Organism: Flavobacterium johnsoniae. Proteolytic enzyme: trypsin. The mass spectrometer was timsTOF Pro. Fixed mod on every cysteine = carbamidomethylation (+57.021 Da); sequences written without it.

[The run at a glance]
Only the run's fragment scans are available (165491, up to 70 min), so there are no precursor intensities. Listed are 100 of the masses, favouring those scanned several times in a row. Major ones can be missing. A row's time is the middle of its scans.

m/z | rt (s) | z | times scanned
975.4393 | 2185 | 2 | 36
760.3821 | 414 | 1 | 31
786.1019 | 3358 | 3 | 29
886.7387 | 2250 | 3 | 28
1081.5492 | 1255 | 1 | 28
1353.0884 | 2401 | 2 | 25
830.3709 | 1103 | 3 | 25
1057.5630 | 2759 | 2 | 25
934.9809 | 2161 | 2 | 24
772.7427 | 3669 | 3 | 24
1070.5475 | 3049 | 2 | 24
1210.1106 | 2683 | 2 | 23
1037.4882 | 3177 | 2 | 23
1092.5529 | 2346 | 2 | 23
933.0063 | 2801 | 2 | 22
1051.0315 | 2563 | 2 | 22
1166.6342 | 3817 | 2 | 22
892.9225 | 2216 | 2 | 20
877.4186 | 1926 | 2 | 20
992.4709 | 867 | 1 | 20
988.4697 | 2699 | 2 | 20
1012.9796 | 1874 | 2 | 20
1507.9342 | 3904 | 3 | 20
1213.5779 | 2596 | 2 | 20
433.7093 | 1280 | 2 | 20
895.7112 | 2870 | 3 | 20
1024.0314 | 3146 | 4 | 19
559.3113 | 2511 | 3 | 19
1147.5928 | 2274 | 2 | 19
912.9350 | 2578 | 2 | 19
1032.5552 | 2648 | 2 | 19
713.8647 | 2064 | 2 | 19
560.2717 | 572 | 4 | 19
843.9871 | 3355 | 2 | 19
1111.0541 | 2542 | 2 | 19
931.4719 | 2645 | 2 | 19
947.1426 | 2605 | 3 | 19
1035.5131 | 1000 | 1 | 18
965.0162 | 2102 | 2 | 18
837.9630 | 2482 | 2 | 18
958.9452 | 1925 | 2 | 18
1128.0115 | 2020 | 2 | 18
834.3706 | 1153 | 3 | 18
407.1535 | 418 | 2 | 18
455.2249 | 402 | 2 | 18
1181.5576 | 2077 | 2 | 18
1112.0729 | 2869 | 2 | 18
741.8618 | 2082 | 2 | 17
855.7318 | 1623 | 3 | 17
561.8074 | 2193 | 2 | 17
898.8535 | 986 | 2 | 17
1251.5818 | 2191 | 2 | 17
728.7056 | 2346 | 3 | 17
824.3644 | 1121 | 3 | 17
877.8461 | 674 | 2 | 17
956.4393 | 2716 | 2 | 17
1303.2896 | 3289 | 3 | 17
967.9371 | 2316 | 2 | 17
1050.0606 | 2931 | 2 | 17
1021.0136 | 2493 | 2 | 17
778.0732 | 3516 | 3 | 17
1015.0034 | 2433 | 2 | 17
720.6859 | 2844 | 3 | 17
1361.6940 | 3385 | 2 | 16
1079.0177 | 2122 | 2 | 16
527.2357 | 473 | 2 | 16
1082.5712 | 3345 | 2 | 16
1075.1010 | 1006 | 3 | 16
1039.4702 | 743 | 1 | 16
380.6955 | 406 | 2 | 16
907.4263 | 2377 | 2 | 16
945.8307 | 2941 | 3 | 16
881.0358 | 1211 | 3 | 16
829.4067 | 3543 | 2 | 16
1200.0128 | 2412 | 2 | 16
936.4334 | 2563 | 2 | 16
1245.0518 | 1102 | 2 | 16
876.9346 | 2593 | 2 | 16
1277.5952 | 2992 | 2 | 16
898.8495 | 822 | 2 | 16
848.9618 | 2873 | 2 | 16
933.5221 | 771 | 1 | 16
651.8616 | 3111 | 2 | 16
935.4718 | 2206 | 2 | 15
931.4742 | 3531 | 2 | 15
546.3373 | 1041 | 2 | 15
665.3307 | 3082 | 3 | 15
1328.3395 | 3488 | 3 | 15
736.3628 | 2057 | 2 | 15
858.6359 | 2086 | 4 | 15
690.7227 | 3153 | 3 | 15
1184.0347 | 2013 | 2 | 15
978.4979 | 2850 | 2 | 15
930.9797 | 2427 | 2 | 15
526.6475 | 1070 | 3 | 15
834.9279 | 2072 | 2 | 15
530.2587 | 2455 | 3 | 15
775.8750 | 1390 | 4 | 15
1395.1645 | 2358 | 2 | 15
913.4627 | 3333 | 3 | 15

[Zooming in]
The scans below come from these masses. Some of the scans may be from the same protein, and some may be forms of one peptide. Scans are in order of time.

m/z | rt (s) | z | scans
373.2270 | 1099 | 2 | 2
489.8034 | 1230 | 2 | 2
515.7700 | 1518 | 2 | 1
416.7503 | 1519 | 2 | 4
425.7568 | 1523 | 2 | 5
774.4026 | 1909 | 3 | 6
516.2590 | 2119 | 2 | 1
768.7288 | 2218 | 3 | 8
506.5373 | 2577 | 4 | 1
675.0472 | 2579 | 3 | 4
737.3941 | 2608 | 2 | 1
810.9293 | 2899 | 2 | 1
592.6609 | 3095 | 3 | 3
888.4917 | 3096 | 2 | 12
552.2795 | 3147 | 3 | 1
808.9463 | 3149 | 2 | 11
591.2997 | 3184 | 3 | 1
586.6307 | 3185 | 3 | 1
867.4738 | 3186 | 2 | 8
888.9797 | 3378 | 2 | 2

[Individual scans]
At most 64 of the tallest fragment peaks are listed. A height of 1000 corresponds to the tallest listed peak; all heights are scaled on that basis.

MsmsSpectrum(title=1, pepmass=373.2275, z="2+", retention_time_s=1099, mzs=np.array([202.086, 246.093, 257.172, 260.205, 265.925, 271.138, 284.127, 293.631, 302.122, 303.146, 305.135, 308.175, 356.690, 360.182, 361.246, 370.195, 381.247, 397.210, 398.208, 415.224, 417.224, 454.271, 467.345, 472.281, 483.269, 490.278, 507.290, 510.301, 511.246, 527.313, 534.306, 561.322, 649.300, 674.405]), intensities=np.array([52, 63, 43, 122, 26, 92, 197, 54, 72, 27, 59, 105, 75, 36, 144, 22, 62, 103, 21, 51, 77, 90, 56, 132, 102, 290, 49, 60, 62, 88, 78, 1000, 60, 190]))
Fragment ions: y3 = 361.25 | y4 = 490.28 | y5 = 561.32 | y6 = 674.41 | y4-H2O = 472.28
Candidate: ALAETLK - medium, 80%

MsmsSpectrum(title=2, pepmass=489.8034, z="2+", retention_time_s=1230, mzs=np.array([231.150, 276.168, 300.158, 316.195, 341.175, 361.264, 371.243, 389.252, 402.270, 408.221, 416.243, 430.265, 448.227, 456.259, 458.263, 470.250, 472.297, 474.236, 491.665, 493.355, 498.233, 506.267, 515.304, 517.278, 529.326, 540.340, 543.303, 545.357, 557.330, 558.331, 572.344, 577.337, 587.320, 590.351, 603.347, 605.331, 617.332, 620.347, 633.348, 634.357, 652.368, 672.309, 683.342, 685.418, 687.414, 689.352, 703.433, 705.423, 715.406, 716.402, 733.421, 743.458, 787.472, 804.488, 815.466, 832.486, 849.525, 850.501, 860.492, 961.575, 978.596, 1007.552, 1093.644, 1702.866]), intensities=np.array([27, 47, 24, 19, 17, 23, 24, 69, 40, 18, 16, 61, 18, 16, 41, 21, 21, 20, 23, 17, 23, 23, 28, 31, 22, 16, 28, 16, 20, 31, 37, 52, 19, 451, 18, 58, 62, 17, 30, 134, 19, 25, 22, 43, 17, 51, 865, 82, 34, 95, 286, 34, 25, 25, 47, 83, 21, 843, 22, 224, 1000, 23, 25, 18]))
Fragment ions: y4 = 402.27 | y6 = 590.35 | y7 = 703.43 | y8 = 850.50 | b2 = 276.17 | b3 = 389.25 | b5 = 577.34 | b6 = 634.36 | b7 = 733.42 | b8 = 832.49 | y6-H2O = 572.34 | y7-H2O = 685.42 | b3-H2O = 371.24 | b4-H2O = 472.30 | b6-NH3 = 617.33 | b7-H2O = 715.41 | b7-NH3 = 716.40 | b8-NH3 = 815.47 | a3 = 361.26 | a7 = 705.42 | p = 978.60
Candidate: KFITSGVVK - high, 99%

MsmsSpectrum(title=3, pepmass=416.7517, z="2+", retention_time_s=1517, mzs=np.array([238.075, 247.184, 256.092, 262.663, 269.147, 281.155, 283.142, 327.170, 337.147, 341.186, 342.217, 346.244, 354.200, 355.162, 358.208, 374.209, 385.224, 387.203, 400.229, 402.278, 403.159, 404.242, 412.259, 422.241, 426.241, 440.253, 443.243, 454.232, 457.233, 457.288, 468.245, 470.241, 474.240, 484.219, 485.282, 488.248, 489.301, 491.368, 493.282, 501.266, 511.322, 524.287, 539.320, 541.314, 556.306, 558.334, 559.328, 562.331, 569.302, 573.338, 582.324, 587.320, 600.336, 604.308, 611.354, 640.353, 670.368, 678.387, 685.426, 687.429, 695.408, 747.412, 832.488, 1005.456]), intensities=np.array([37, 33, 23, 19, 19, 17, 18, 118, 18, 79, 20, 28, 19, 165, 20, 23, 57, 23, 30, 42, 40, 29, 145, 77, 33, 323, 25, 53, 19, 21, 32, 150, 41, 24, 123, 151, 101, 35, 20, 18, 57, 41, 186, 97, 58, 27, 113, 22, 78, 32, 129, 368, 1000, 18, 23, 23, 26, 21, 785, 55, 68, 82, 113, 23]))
Against scan 2, this peptide measures about 146.10 Da lighter. The peaks in common include scan 2's y4. Moved by the same mass: scan 2's b6 to 488.25 (b5 here), b7 to 587.32 (b6 here).
Fragment ions: y4 = 402.28 | y5 = 489.30 | y7 = 685.43 | b5 = 488.25 | b6 = 587.32 | b5-H2O = 470.24 | b6-H2O = 569.30 | a6 = 559.33
Candidate: FIT[Dehydrated]SGVVK - fairly high, 85%

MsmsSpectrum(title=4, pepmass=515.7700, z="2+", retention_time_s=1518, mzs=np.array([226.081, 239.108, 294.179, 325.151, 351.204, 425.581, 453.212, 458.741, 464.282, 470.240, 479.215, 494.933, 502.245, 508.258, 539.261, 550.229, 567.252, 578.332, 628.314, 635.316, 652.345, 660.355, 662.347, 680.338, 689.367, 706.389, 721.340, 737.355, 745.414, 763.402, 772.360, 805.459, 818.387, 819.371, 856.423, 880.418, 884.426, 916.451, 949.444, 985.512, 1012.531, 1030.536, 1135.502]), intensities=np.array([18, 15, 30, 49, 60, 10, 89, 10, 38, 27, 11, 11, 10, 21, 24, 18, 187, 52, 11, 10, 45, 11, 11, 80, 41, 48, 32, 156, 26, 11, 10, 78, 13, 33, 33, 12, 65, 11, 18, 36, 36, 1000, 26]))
Fragment ions: y2 = 294.18 | y3 = 351.20 | y4 = 464.28 | y5 = 578.33 | y6 = 706.39 | y7 = 805.46 | b2 = 226.08 | b3 = 325.15 | b4 = 453.21 | b5 = 567.25 | b6 = 680.34 | b7 = 737.36 | b8 = 884.43 | y6-NH3 = 689.37 | b5-NH3 = 550.23 | a5 = 539.26 | a6 = 652.35 | p = 1030.54
Candidate: QD[Dehydrated]VQNLGFK - fairly high, 85%

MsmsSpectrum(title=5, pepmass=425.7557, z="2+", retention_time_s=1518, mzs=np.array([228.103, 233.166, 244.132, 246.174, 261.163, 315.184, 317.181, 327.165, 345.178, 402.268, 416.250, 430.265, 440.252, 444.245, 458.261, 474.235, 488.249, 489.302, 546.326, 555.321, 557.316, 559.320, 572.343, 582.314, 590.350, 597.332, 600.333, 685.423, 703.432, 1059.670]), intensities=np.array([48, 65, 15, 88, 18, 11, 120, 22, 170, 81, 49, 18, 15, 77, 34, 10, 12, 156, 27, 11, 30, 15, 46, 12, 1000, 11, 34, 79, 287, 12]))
Against scan 3, this peptide measures about 18.01 Da heavier. Recurring here: that scan's y4 and y5. Moved by the same mass: that scan's y7 to 703.43.
Fragment ions: y4 = 402.27 | y5 = 489.30 | y6 = 590.35 | y7 = 703.43 | b2 = 261.16 | y6-H2O = 572.34 | y7-H2O = 685.42 | b5-H2O = 488.25 | a2 = 233.17 | int. TSGV = 345.18
Candidate: FITSGVVK - high, 99%

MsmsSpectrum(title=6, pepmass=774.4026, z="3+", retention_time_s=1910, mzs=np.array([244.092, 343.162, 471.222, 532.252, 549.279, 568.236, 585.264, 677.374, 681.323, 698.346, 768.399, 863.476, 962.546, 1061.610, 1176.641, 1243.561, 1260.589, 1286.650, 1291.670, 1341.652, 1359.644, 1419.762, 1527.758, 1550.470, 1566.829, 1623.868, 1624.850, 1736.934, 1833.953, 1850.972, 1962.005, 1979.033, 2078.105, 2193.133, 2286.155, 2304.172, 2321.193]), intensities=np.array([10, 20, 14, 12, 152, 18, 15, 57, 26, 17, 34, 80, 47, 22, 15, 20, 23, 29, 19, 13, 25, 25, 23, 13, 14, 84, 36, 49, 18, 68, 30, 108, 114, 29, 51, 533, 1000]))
Fragment ions: y5 = 549.28 | y6 = 677.37 | y8 = 863.48 | y9 = 962.55 | y10 = 1061.61 | y11 = 1176.64 | y12 = 1291.67 | y13 = 1419.76 | y14 = 1566.83 | y16 = 1736.93 | y17 = 1850.97 | y18 = 1979.03 | y19 = 2078.11 | y20 = 2193.13 | b2 = 244.09 | b3 = 343.16 | b4 = 471.22 | b5 = 585.26 | b6 = 698.35 | b11 = 1260.59 | b12 = 1359.64 | y5-NH3 = 532.25 | y17-NH3 = 1833.95 | y18-NH3 = 1962.01 | b5-NH3 = 568.24 | b6-NH3 = 681.32 | b11-NH3 = 1243.56 | b12-H2O = 1341.65 | b14-H2O = 1527.76 | p-H2O^3+ = 768.40 | p = 2321.19
Candidate: QDVQNLGFKDDVVSVKPGYGR - high, 99%

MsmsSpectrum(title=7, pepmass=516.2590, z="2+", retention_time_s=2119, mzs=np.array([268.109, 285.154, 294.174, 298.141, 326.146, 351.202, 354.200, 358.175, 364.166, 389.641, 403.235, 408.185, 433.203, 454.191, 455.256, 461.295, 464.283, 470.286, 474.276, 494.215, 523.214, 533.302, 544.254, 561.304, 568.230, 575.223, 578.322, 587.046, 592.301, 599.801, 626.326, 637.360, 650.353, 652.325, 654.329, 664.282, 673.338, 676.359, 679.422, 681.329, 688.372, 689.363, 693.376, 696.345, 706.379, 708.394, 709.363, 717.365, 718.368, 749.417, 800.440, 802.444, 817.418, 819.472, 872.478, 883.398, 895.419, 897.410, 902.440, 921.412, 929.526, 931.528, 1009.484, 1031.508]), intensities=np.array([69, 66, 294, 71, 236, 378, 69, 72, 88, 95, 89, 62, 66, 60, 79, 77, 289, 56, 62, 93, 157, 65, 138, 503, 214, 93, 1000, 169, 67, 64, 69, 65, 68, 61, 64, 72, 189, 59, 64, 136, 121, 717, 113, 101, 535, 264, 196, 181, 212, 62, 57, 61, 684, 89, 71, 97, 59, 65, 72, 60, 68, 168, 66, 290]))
Relative to scan 4, this peptide measures about 0.98 Da heavier. Shared peaks include scan 4's y2, y3, y4, y5 and y6. Moved by the same mass: scan 4's b4 to 454.19, b5 to 568.23, b6 to 681.33.
Fragment ions: y2 = 294.17 | y3 = 351.20 | y4 = 464.28 | y5 = 578.32 | y6 = 706.38 | y7^2+ = 403.24 | b4 = 454.19 | b5 = 568.23 | b6 = 681.33 | y5-NH3 = 561.30 | y6-NH3 = 689.36 | b6-NH3 = 664.28 | a3 = 298.14 | p = 1031.51 | int. NLG = 285.15 | int. VQNL = 455.26
Candidate: [Gln->pyro-Glu]-QDVQNLGFK - high, 99%

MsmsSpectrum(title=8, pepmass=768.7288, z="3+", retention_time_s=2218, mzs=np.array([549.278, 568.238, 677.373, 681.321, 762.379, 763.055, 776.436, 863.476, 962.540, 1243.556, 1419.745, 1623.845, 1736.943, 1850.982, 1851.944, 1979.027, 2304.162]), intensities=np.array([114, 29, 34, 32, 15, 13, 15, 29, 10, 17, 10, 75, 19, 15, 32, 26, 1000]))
Relative to scan 6, the neutral mass is about 17.02 Da lighter. The peaks in common include that scan's y5, y6, y8, y9, y13, y16, y17 and y18. Shifted by that mass: that scan's b5 to 568.24, b6 to 681.32, b11 to 1243.56.
Fragment ions: y5 = 549.28 | y6 = 677.37 | y7 = 776.44 | y8 = 863.48 | y9 = 962.54 | y13 = 1419.75 | y15 = 1623.85 | y16 = 1736.94 | y17 = 1850.98 | y18 = 1979.03 | b5 = 568.24 | b6 = 681.32 | b11 = 1243.56 | p-NH3^3+ = 763.06 | p = 2304.16
Candidate: [Gln->pyro-Glu]-QDVQNLGFKDDVVSVKPGYGR - high, 99%

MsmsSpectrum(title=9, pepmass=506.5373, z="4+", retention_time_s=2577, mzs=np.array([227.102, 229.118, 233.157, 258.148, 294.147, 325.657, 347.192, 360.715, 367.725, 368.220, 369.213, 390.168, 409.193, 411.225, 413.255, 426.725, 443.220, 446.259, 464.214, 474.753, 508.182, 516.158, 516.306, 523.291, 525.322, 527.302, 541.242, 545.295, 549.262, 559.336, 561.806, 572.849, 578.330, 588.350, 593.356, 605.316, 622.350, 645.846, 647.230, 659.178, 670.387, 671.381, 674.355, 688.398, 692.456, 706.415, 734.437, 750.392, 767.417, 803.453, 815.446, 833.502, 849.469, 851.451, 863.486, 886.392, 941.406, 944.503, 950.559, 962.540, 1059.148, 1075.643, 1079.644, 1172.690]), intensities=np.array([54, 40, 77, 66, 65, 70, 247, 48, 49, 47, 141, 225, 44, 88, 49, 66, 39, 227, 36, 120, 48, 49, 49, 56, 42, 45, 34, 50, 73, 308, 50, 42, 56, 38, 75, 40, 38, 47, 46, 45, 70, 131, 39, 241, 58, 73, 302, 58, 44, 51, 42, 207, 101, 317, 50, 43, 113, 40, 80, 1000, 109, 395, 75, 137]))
Fragment ions: y3 = 347.19 | y4 = 446.26 | y5 = 559.34 | y6 = 688.40 | y7 = 851.45 | y8^2+ = 474.75 | b6 = 734.44 | b6^2+ = 367.73 | b7 = 833.50 | b8 = 962.54 | b9 = 1075.64 | b10 = 1172.69 | y2-H2O = 258.15 | y6-H2O = 670.39 | b10-NH3^2+ = 578.33 | int. VE = 229.12 | int. PYE = 390.17 | int. HRD = 409.19
Candidate: LHRDVIVELPYEIVAEK - high, 99%

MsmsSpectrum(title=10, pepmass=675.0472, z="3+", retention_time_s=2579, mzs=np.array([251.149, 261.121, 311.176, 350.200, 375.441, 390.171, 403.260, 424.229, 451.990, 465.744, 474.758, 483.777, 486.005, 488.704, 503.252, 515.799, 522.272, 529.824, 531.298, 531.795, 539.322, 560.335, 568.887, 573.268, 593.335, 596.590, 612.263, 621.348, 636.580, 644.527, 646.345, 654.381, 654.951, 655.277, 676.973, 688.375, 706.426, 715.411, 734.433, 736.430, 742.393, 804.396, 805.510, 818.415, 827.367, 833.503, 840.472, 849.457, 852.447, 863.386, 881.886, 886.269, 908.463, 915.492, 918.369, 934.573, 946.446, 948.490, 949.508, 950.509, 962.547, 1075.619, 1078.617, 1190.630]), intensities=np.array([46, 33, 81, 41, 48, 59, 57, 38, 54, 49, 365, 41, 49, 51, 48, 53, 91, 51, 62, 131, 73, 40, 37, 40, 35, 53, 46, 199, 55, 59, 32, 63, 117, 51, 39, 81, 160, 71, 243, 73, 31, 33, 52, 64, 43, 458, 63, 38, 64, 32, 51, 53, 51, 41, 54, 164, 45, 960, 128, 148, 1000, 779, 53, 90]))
Same neutral mass as scan 9, at another charge and at about the same time. Shared peaks include scan 9's b6, b7, b8, b9 and y8^2+.
Fragment ions: y6 = 688.38 | y8 = 948.49 | y8^2+ = 474.76 | y9^2+ = 531.30 | y10 = 1190.63 | b2 = 251.15 | b4 = 522.27 | b5 = 621.35 | b5^2+ = 311.18 | b6 = 734.43 | b7 = 833.50 | b8 = 962.55 | b9 = 1075.62 | y8-H2O^2+ = 465.74 | int. PY = 261.12 | int. ELPY = 503.25
Candidate: LHRDVIVELPYEIVAEK - high, 99%

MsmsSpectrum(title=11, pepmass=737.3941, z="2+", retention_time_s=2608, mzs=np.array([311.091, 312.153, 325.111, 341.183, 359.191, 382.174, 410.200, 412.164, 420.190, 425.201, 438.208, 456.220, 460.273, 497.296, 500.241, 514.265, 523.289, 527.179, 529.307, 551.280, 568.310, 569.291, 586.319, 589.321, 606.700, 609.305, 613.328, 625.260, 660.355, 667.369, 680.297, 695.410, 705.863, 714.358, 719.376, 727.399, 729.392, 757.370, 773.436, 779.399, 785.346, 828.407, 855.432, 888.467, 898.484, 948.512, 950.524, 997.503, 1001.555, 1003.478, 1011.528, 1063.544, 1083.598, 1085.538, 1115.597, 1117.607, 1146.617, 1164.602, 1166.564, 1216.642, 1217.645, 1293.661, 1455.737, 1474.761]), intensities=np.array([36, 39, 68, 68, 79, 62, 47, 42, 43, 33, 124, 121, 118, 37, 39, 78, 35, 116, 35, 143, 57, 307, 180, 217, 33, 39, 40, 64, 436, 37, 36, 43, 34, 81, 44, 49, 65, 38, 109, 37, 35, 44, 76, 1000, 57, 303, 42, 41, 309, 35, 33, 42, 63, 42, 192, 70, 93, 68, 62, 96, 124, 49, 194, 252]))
Fragment ions: y4 = 460.27 | y5 = 589.32 | y6 = 660.36 | y7 = 773.44 | y8 = 888.47 | y9 = 1001.56 | y10 = 1115.60 | y11 = 1216.64 | b4 = 359.19 | b6 = 586.32 | b11 = 1085.54 | b4-H2O = 341.18 | b6-H2O = 568.31 | b6-NH3 = 569.29 | b10-NH3 = 997.50 | y11 13C = 1217.65
Candidate: GSITNIDIAEALEK - high, 99%

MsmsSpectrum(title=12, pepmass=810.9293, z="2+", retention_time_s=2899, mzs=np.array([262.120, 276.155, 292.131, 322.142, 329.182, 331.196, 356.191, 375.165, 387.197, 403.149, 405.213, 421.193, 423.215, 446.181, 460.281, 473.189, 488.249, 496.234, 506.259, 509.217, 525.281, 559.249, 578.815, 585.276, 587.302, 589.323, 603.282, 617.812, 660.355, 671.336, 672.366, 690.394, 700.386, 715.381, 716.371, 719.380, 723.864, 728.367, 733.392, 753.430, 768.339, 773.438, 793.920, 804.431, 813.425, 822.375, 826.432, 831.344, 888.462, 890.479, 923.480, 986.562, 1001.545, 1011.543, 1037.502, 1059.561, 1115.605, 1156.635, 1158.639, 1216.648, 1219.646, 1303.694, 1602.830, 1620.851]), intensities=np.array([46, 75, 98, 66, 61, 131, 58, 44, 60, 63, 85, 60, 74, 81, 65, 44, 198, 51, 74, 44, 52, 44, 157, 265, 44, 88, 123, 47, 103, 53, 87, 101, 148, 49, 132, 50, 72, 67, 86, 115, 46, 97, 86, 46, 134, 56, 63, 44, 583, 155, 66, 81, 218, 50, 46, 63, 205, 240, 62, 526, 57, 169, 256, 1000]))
Compared with scan 11, this peptide measures about 147.07 Da heavier. Shared peaks include scan 11's y4, y5, y6, y7, y8, y9, y10 and y11. Moved by the same mass: that scan's b4 to 506.26 (b5 here), b6 to 733.39 (b7 here).
Fragment ions: y2 = 276.16 | y4 = 460.28 | y5 = 589.32 | y6 = 660.36 | y7 = 773.44 | y8 = 888.46 | y9 = 1001.55 | y10 = 1115.61 | y11 = 1216.65 | b3 = 292.13 | b4 = 405.21 | b5 = 506.26 | b7 = 733.39 | b4-H2O = 387.20 | b5-H2O = 488.25 | b6-NH3 = 603.28 | b7-H2O = 715.38 | b7-NH3 = 716.37 | p = 1620.85 | int. ITN = 329.18
Candidate: FGSITNIDIAEALEK - high, 99%

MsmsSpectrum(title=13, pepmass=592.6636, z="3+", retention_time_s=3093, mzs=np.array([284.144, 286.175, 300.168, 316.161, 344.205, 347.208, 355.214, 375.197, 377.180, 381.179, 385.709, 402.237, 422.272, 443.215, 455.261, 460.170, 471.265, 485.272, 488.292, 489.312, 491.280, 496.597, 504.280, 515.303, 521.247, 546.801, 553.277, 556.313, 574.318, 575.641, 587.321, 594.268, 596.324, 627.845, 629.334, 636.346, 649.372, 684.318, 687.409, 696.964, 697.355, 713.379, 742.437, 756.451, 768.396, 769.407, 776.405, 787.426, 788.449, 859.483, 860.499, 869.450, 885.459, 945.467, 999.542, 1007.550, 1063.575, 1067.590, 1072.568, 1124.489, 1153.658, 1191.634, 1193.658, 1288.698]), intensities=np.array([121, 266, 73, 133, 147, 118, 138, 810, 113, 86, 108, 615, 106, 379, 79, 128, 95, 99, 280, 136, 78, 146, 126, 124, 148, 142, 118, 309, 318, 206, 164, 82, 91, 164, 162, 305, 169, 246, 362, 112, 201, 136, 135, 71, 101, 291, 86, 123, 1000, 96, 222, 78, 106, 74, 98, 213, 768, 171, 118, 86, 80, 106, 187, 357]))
Fragment ions: y4 = 402.24 | y6 = 574.32 | y7 = 687.41 | y7^2+ = 344.21 | y8 = 788.45 | y9 = 859.48 | y11 = 1063.58 | y12 = 1191.63 | y12^2+ = 596.32 | y13 = 1288.70 | b3 = 375.20 | b4 = 488.29 | y5-H2O = 485.27 | y6-H2O = 556.31 | y12-H2O^2+ = 587.32 | y13-NH3^2+ = 636.35 | b4-NH3 = 471.27 | a3 = 347.21 | int. ATL = 286.18 | int. GFAT = 377.18
Candidate: NFLIPQGFATLATPSAK - high, 99%

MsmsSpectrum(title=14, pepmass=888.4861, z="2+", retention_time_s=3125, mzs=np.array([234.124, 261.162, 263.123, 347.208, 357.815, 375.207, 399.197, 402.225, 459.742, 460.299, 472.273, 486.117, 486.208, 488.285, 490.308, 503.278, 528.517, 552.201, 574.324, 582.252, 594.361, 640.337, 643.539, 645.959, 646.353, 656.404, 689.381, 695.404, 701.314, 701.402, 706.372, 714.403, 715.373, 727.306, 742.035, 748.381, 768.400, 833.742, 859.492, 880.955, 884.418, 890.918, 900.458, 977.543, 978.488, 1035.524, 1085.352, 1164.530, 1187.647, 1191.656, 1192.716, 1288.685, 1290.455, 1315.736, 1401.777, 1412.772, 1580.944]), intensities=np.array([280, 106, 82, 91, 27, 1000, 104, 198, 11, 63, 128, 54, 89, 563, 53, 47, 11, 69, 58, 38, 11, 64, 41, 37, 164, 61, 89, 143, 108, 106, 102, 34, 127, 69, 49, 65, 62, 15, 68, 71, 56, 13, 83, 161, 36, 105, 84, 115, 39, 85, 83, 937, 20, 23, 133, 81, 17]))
The same neutral mass as scan 13, in a different charge state. Shared peaks include scan 13's b3, b4, y6, y9, y12 and y13.
Fragment ions: y5 = 503.28 | y6 = 574.32 | y9 = 859.49 | y12 = 1191.66 | y13 = 1288.69 | y14 = 1401.78 | y14^2+ = 701.40 | b3 = 375.21 | b4 = 488.29 | b8-NH3 = 900.46 | a2 = 234.12 | a3 = 347.21 | int. FL = 261.16
Candidate: NFLIPQGFATLATPSAK - fairly high, 90%

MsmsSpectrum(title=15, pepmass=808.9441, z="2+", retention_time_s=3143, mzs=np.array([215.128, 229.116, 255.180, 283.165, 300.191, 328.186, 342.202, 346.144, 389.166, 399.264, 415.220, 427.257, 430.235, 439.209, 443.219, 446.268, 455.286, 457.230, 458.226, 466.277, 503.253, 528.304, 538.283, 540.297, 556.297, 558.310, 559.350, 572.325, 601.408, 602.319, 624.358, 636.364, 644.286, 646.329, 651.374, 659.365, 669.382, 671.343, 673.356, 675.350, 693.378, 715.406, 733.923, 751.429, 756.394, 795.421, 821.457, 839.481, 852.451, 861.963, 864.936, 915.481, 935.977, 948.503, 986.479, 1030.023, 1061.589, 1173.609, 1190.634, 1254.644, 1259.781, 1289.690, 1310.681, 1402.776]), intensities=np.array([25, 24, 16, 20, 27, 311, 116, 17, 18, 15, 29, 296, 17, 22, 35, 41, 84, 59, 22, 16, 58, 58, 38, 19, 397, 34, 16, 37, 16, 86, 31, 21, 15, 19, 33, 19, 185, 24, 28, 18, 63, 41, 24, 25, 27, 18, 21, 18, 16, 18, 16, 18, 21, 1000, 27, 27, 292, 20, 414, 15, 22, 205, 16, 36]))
Relative to scan 10, this peptide measures about 406.25 Da lighter. Shared peaks include that scan's y8 and y10. Shifted by that mass: that scan's b6 to 328.19 (b3 here), b7 to 427.26 (b4 here), b8 to 556.30 (b5 here), b9 to 669.38 (b6 here).
Fragment ions: y4 = 446.27 | y5 = 559.35 | y8 = 948.50 | y9 = 1061.59 | y10 = 1190.63 | y11 = 1289.69 | y12 = 1402.78 | y13^2+ = 751.43 | b3 = 328.19 | b4 = 427.26 | b5 = 556.30 | b6 = 669.38 | y10-NH3 = 1173.61 | y12-NH3^2+ = 693.38 | b5-H2O = 538.28 | b6-H2O = 651.37 | a3 = 300.19 | a5 = 528.30 | int. VE = 229.12 | int. IVE = 342.20 | int. IVEL = 455.29 | int. ELPY = 503.25 | int. PYEIV = 602.32 | int. PYEIVA = 673.36
Candidate: DVIVELPYEIVAEK - high, 99%

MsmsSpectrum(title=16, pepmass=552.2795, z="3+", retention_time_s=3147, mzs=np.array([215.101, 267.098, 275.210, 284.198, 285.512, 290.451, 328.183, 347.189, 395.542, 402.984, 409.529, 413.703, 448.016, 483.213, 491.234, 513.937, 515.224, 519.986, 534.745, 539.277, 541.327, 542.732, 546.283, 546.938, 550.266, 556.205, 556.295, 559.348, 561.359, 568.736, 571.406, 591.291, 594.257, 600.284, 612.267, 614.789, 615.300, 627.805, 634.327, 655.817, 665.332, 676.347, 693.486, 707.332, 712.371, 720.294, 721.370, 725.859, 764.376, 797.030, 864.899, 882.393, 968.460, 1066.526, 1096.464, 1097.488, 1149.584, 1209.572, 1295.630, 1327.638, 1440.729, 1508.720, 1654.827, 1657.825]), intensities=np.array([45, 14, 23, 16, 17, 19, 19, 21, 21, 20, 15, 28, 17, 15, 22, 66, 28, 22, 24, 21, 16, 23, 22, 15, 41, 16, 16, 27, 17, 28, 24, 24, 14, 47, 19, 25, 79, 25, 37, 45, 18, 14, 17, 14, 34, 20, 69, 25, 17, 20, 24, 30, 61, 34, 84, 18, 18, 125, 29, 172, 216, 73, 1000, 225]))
Compared with scan 15, this peptide measures about 37.94 Da heavier. Recurring here: scan 15's b3, b5 and y5. Moved by the same mass: scan 15's y11 to 1327.64, y12 to 1440.73.
Fragment ions: y3 = 347.19 | y5 = 559.35 | y9^2+ = 550.27 | y10^2+ = 614.79 | y11 = 1327.64 | y12 = 1440.73 | y13^3+ = 513.94 | b2 = 215.10 | b3 = 328.18 | b5 = 556.30 | b9 = 1096.46 | b10 = 1209.57 | b13 = 1508.72 | y5-H2O = 541.33 | y11-NH3^2+ = 655.82 | p-H2O^3+ = 546.28 | p = 1654.83 | int. IVA = 284.20
Candidate: DVIVELPYEIVAEK, carrying a calcium ion in place of two protons (+37.947 Da) at an undetermined site - fairly high, 90%

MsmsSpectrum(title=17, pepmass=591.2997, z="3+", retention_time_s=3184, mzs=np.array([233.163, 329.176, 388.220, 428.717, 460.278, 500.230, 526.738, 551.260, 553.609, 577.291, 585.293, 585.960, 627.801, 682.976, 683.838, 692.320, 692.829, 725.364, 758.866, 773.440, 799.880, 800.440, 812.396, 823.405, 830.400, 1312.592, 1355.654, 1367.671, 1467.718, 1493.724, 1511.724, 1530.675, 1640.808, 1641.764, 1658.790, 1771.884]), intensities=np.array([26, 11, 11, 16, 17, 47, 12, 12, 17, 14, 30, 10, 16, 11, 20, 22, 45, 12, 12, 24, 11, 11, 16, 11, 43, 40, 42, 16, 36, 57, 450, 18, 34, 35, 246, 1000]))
Fragment ions: y4 = 460.28 | y7 = 773.44 | y11^2+ = 627.80 | y12 = 1367.67 | y14 = 1511.72 | y15 = 1658.79 | y14-H2O = 1493.72 | y15-NH3 = 1641.76 | a2 = 233.16 | p-H2O^3+ = 585.29 | p = 1771.88
Candidate: LFGSITNIDIAEALEK with a calcium ion in place of two protons (+37.947 Da) (unlocalised) - low, 40%

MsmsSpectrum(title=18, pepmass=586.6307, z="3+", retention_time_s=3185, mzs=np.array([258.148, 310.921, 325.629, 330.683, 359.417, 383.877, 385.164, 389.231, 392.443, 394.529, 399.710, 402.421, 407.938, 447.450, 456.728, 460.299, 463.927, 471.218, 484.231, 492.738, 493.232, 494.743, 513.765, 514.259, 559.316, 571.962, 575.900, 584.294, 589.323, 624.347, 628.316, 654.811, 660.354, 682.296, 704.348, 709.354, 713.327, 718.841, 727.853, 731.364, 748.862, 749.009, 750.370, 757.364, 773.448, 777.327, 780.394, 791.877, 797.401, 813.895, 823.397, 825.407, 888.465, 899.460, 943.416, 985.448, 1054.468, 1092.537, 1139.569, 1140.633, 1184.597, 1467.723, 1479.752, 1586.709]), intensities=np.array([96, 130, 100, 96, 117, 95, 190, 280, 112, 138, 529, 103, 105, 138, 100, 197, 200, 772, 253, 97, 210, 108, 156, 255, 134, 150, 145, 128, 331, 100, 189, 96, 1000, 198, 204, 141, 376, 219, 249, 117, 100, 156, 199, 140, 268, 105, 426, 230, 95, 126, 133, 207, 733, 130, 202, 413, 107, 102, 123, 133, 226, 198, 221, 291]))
Fragment ions: y5 = 589.32 | y6 = 660.35 | y6^2+ = 330.68 | y7 = 773.45 | y10 = 1139.57 | b9 = 985.45 | y2-H2O = 258.15 | y14-H2O = 1479.75 | y15-H2O^2+ = 813.90
Candidate: LFGSITNIDIAEALEK, carrying an aluminium ion in place of three protons (+23.958 Da) at an undetermined site - low, 40%

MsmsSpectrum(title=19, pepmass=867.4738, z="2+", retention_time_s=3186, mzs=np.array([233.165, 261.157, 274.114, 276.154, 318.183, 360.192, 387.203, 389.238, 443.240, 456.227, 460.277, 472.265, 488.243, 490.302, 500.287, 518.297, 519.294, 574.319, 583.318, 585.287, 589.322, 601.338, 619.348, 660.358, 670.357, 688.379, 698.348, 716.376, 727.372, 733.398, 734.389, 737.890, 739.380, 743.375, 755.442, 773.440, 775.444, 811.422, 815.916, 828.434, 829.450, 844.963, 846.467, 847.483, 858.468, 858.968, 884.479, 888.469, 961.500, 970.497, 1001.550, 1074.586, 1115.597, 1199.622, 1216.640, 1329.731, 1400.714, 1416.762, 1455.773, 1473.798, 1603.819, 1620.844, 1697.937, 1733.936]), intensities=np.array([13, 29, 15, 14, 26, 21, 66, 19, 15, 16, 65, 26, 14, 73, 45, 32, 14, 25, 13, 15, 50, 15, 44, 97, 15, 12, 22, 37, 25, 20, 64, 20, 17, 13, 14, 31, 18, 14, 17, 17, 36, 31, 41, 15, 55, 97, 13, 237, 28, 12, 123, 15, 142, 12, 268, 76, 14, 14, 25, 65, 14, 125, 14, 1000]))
Relative to scan 12, the neutral mass is about 113.09 Da heavier. Recurring here: that scan's y4, y5, y6, y7, y8, y9, y10 and y11. Shifted by that mass: that scan's b4 to 518.30 (b5 here), b5 to 619.35 (b6 here), b7 to 846.47 (b8 here).
Fragment ions: y2 = 276.15 | y3 = 389.24 | y4 = 460.28 | y5 = 589.32 | y6 = 660.36 | y7 = 773.44 | y8 = 888.47 | y9 = 1001.55 | y10 = 1115.60 | y11 = 1216.64 | y12 = 1329.73 | y13 = 1416.76 | y14 = 1473.80 | y15 = 1620.84 | b2 = 261.16 | b3 = 318.18 | b5 = 518.30 | b6 = 619.35 | b7 = 733.40 | b8 = 846.47 | b9 = 961.50 | b10 = 1074.59 | y7-H2O = 755.44 | y11-NH3 = 1199.62 | y14-H2O = 1455.77 | y15-NH3 = 1603.82 | b4-H2O = 387.20 | b5-H2O = 500.29 | b6-H2O = 601.34 | b8-NH3 = 829.45 | a2 = 233.17 | a5 = 490.30 | p-H2O^2+ = 858.47 | p-NH3^2+ = 858.97 | p = 1733.94
Candidate: LFGSITNIDIAEALEK - high, 99%

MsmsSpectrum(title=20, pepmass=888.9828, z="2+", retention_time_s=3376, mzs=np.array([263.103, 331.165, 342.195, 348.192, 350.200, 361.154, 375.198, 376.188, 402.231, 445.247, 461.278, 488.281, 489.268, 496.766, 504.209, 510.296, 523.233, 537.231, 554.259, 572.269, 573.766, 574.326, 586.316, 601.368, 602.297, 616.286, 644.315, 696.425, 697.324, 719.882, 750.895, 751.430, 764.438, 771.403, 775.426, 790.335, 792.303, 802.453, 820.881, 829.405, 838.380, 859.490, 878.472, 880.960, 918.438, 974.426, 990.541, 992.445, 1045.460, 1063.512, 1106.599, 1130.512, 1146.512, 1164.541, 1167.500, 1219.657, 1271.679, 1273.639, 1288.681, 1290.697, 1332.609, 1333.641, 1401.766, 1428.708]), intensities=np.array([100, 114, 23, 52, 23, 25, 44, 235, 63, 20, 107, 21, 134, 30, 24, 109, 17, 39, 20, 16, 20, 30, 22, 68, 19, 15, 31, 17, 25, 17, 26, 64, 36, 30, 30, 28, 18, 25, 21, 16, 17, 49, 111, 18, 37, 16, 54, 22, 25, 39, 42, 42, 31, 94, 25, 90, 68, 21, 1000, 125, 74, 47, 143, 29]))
Compared with scan 13, this peptide measures about 0.98 Da heavier. Recurring here: that scan's y4, y6, y9 and y13. Moved by the same mass: scan 13's b3 to 376.19, b4 to 489.27.
Fragment ions: y4 = 402.23 | y6 = 574.33 | y9 = 859.49 | y13 = 1288.68 | y14 = 1401.77 | b2 = 263.10 | b3 = 376.19 | b4 = 489.27 | b5 = 586.32 | b7 = 771.40 | y13-NH3 = 1271.68 | a3 = 348.19 | a4 = 461.28
Candidate: N[Deamidated]FLIPQGFATLATPSAK - fairly high, 95%

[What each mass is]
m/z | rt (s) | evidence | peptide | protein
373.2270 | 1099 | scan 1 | ALAETLK (uncertain) | rplI, if the peptide is right
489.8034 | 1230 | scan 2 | KFITSGVVK | rplI
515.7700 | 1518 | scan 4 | QD[Dehydrated]VQNLGFK | rplI
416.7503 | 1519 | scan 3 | FIT[Dehydrated]SGVVK | rplI
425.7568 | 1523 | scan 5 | FITSGVVK | rplI
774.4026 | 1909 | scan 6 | QDVQNLGFKDDVVSVKPGYGR | rplI
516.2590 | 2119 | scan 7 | [Gln->pyro-Glu]-QDVQNLGFK | rplI
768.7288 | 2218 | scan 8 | [Gln->pyro-Glu]-QDVQNLGFKDDVVSVKPGYGR | rplI
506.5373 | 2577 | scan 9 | LHRDVIVELPYEIVAEK | rplI
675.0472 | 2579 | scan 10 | LHRDVIVELPYEIVAEK | rplI
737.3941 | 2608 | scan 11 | GSITNIDIAEALEK | rplI
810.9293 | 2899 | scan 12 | FGSITNIDIAEALEK | rplI
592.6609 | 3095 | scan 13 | NFLIPQGFATLATPSAK | rplI
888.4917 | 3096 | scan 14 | NFLIPQGFATLATPSAK | rplI
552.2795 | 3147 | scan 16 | DVIVELPYEIVAEK and a calcium ion in place of two protons (+37.947 Da), position not fixed by the fragments | rplI
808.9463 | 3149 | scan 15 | DVIVELPYEIVAEK | rplI
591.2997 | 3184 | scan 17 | LFGSITNIDIAEALEK and a calcium ion in place of two protons (+37.947 Da), position not fixed by the fragments (only a guess) | rplI, if the peptide is right
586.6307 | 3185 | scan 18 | LFGSITNIDIAEALEK + an aluminium ion in place of three protons (+23.958 Da) (site open) (only a guess) | rplI, if the peptide is right
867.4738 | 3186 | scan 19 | LFGSITNIDIAEALEK | rplI
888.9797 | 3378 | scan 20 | N[Deamidated]FLIPQGFATLATPSAK | rplI

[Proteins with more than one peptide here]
- Scans 2, 3, 4, 5, 6, 7, 8, 9, 10, 11, 12, 13, 14, 15, 16, 19 and 20: 10 peptides of Large ribosomal subunit protein bL9 (rplI, A5FE75). These scans cover residues 7-44, 88-103, 111-119 and 130-146 of its 146 residues. Scans 1, 17 and 18 may belong here too.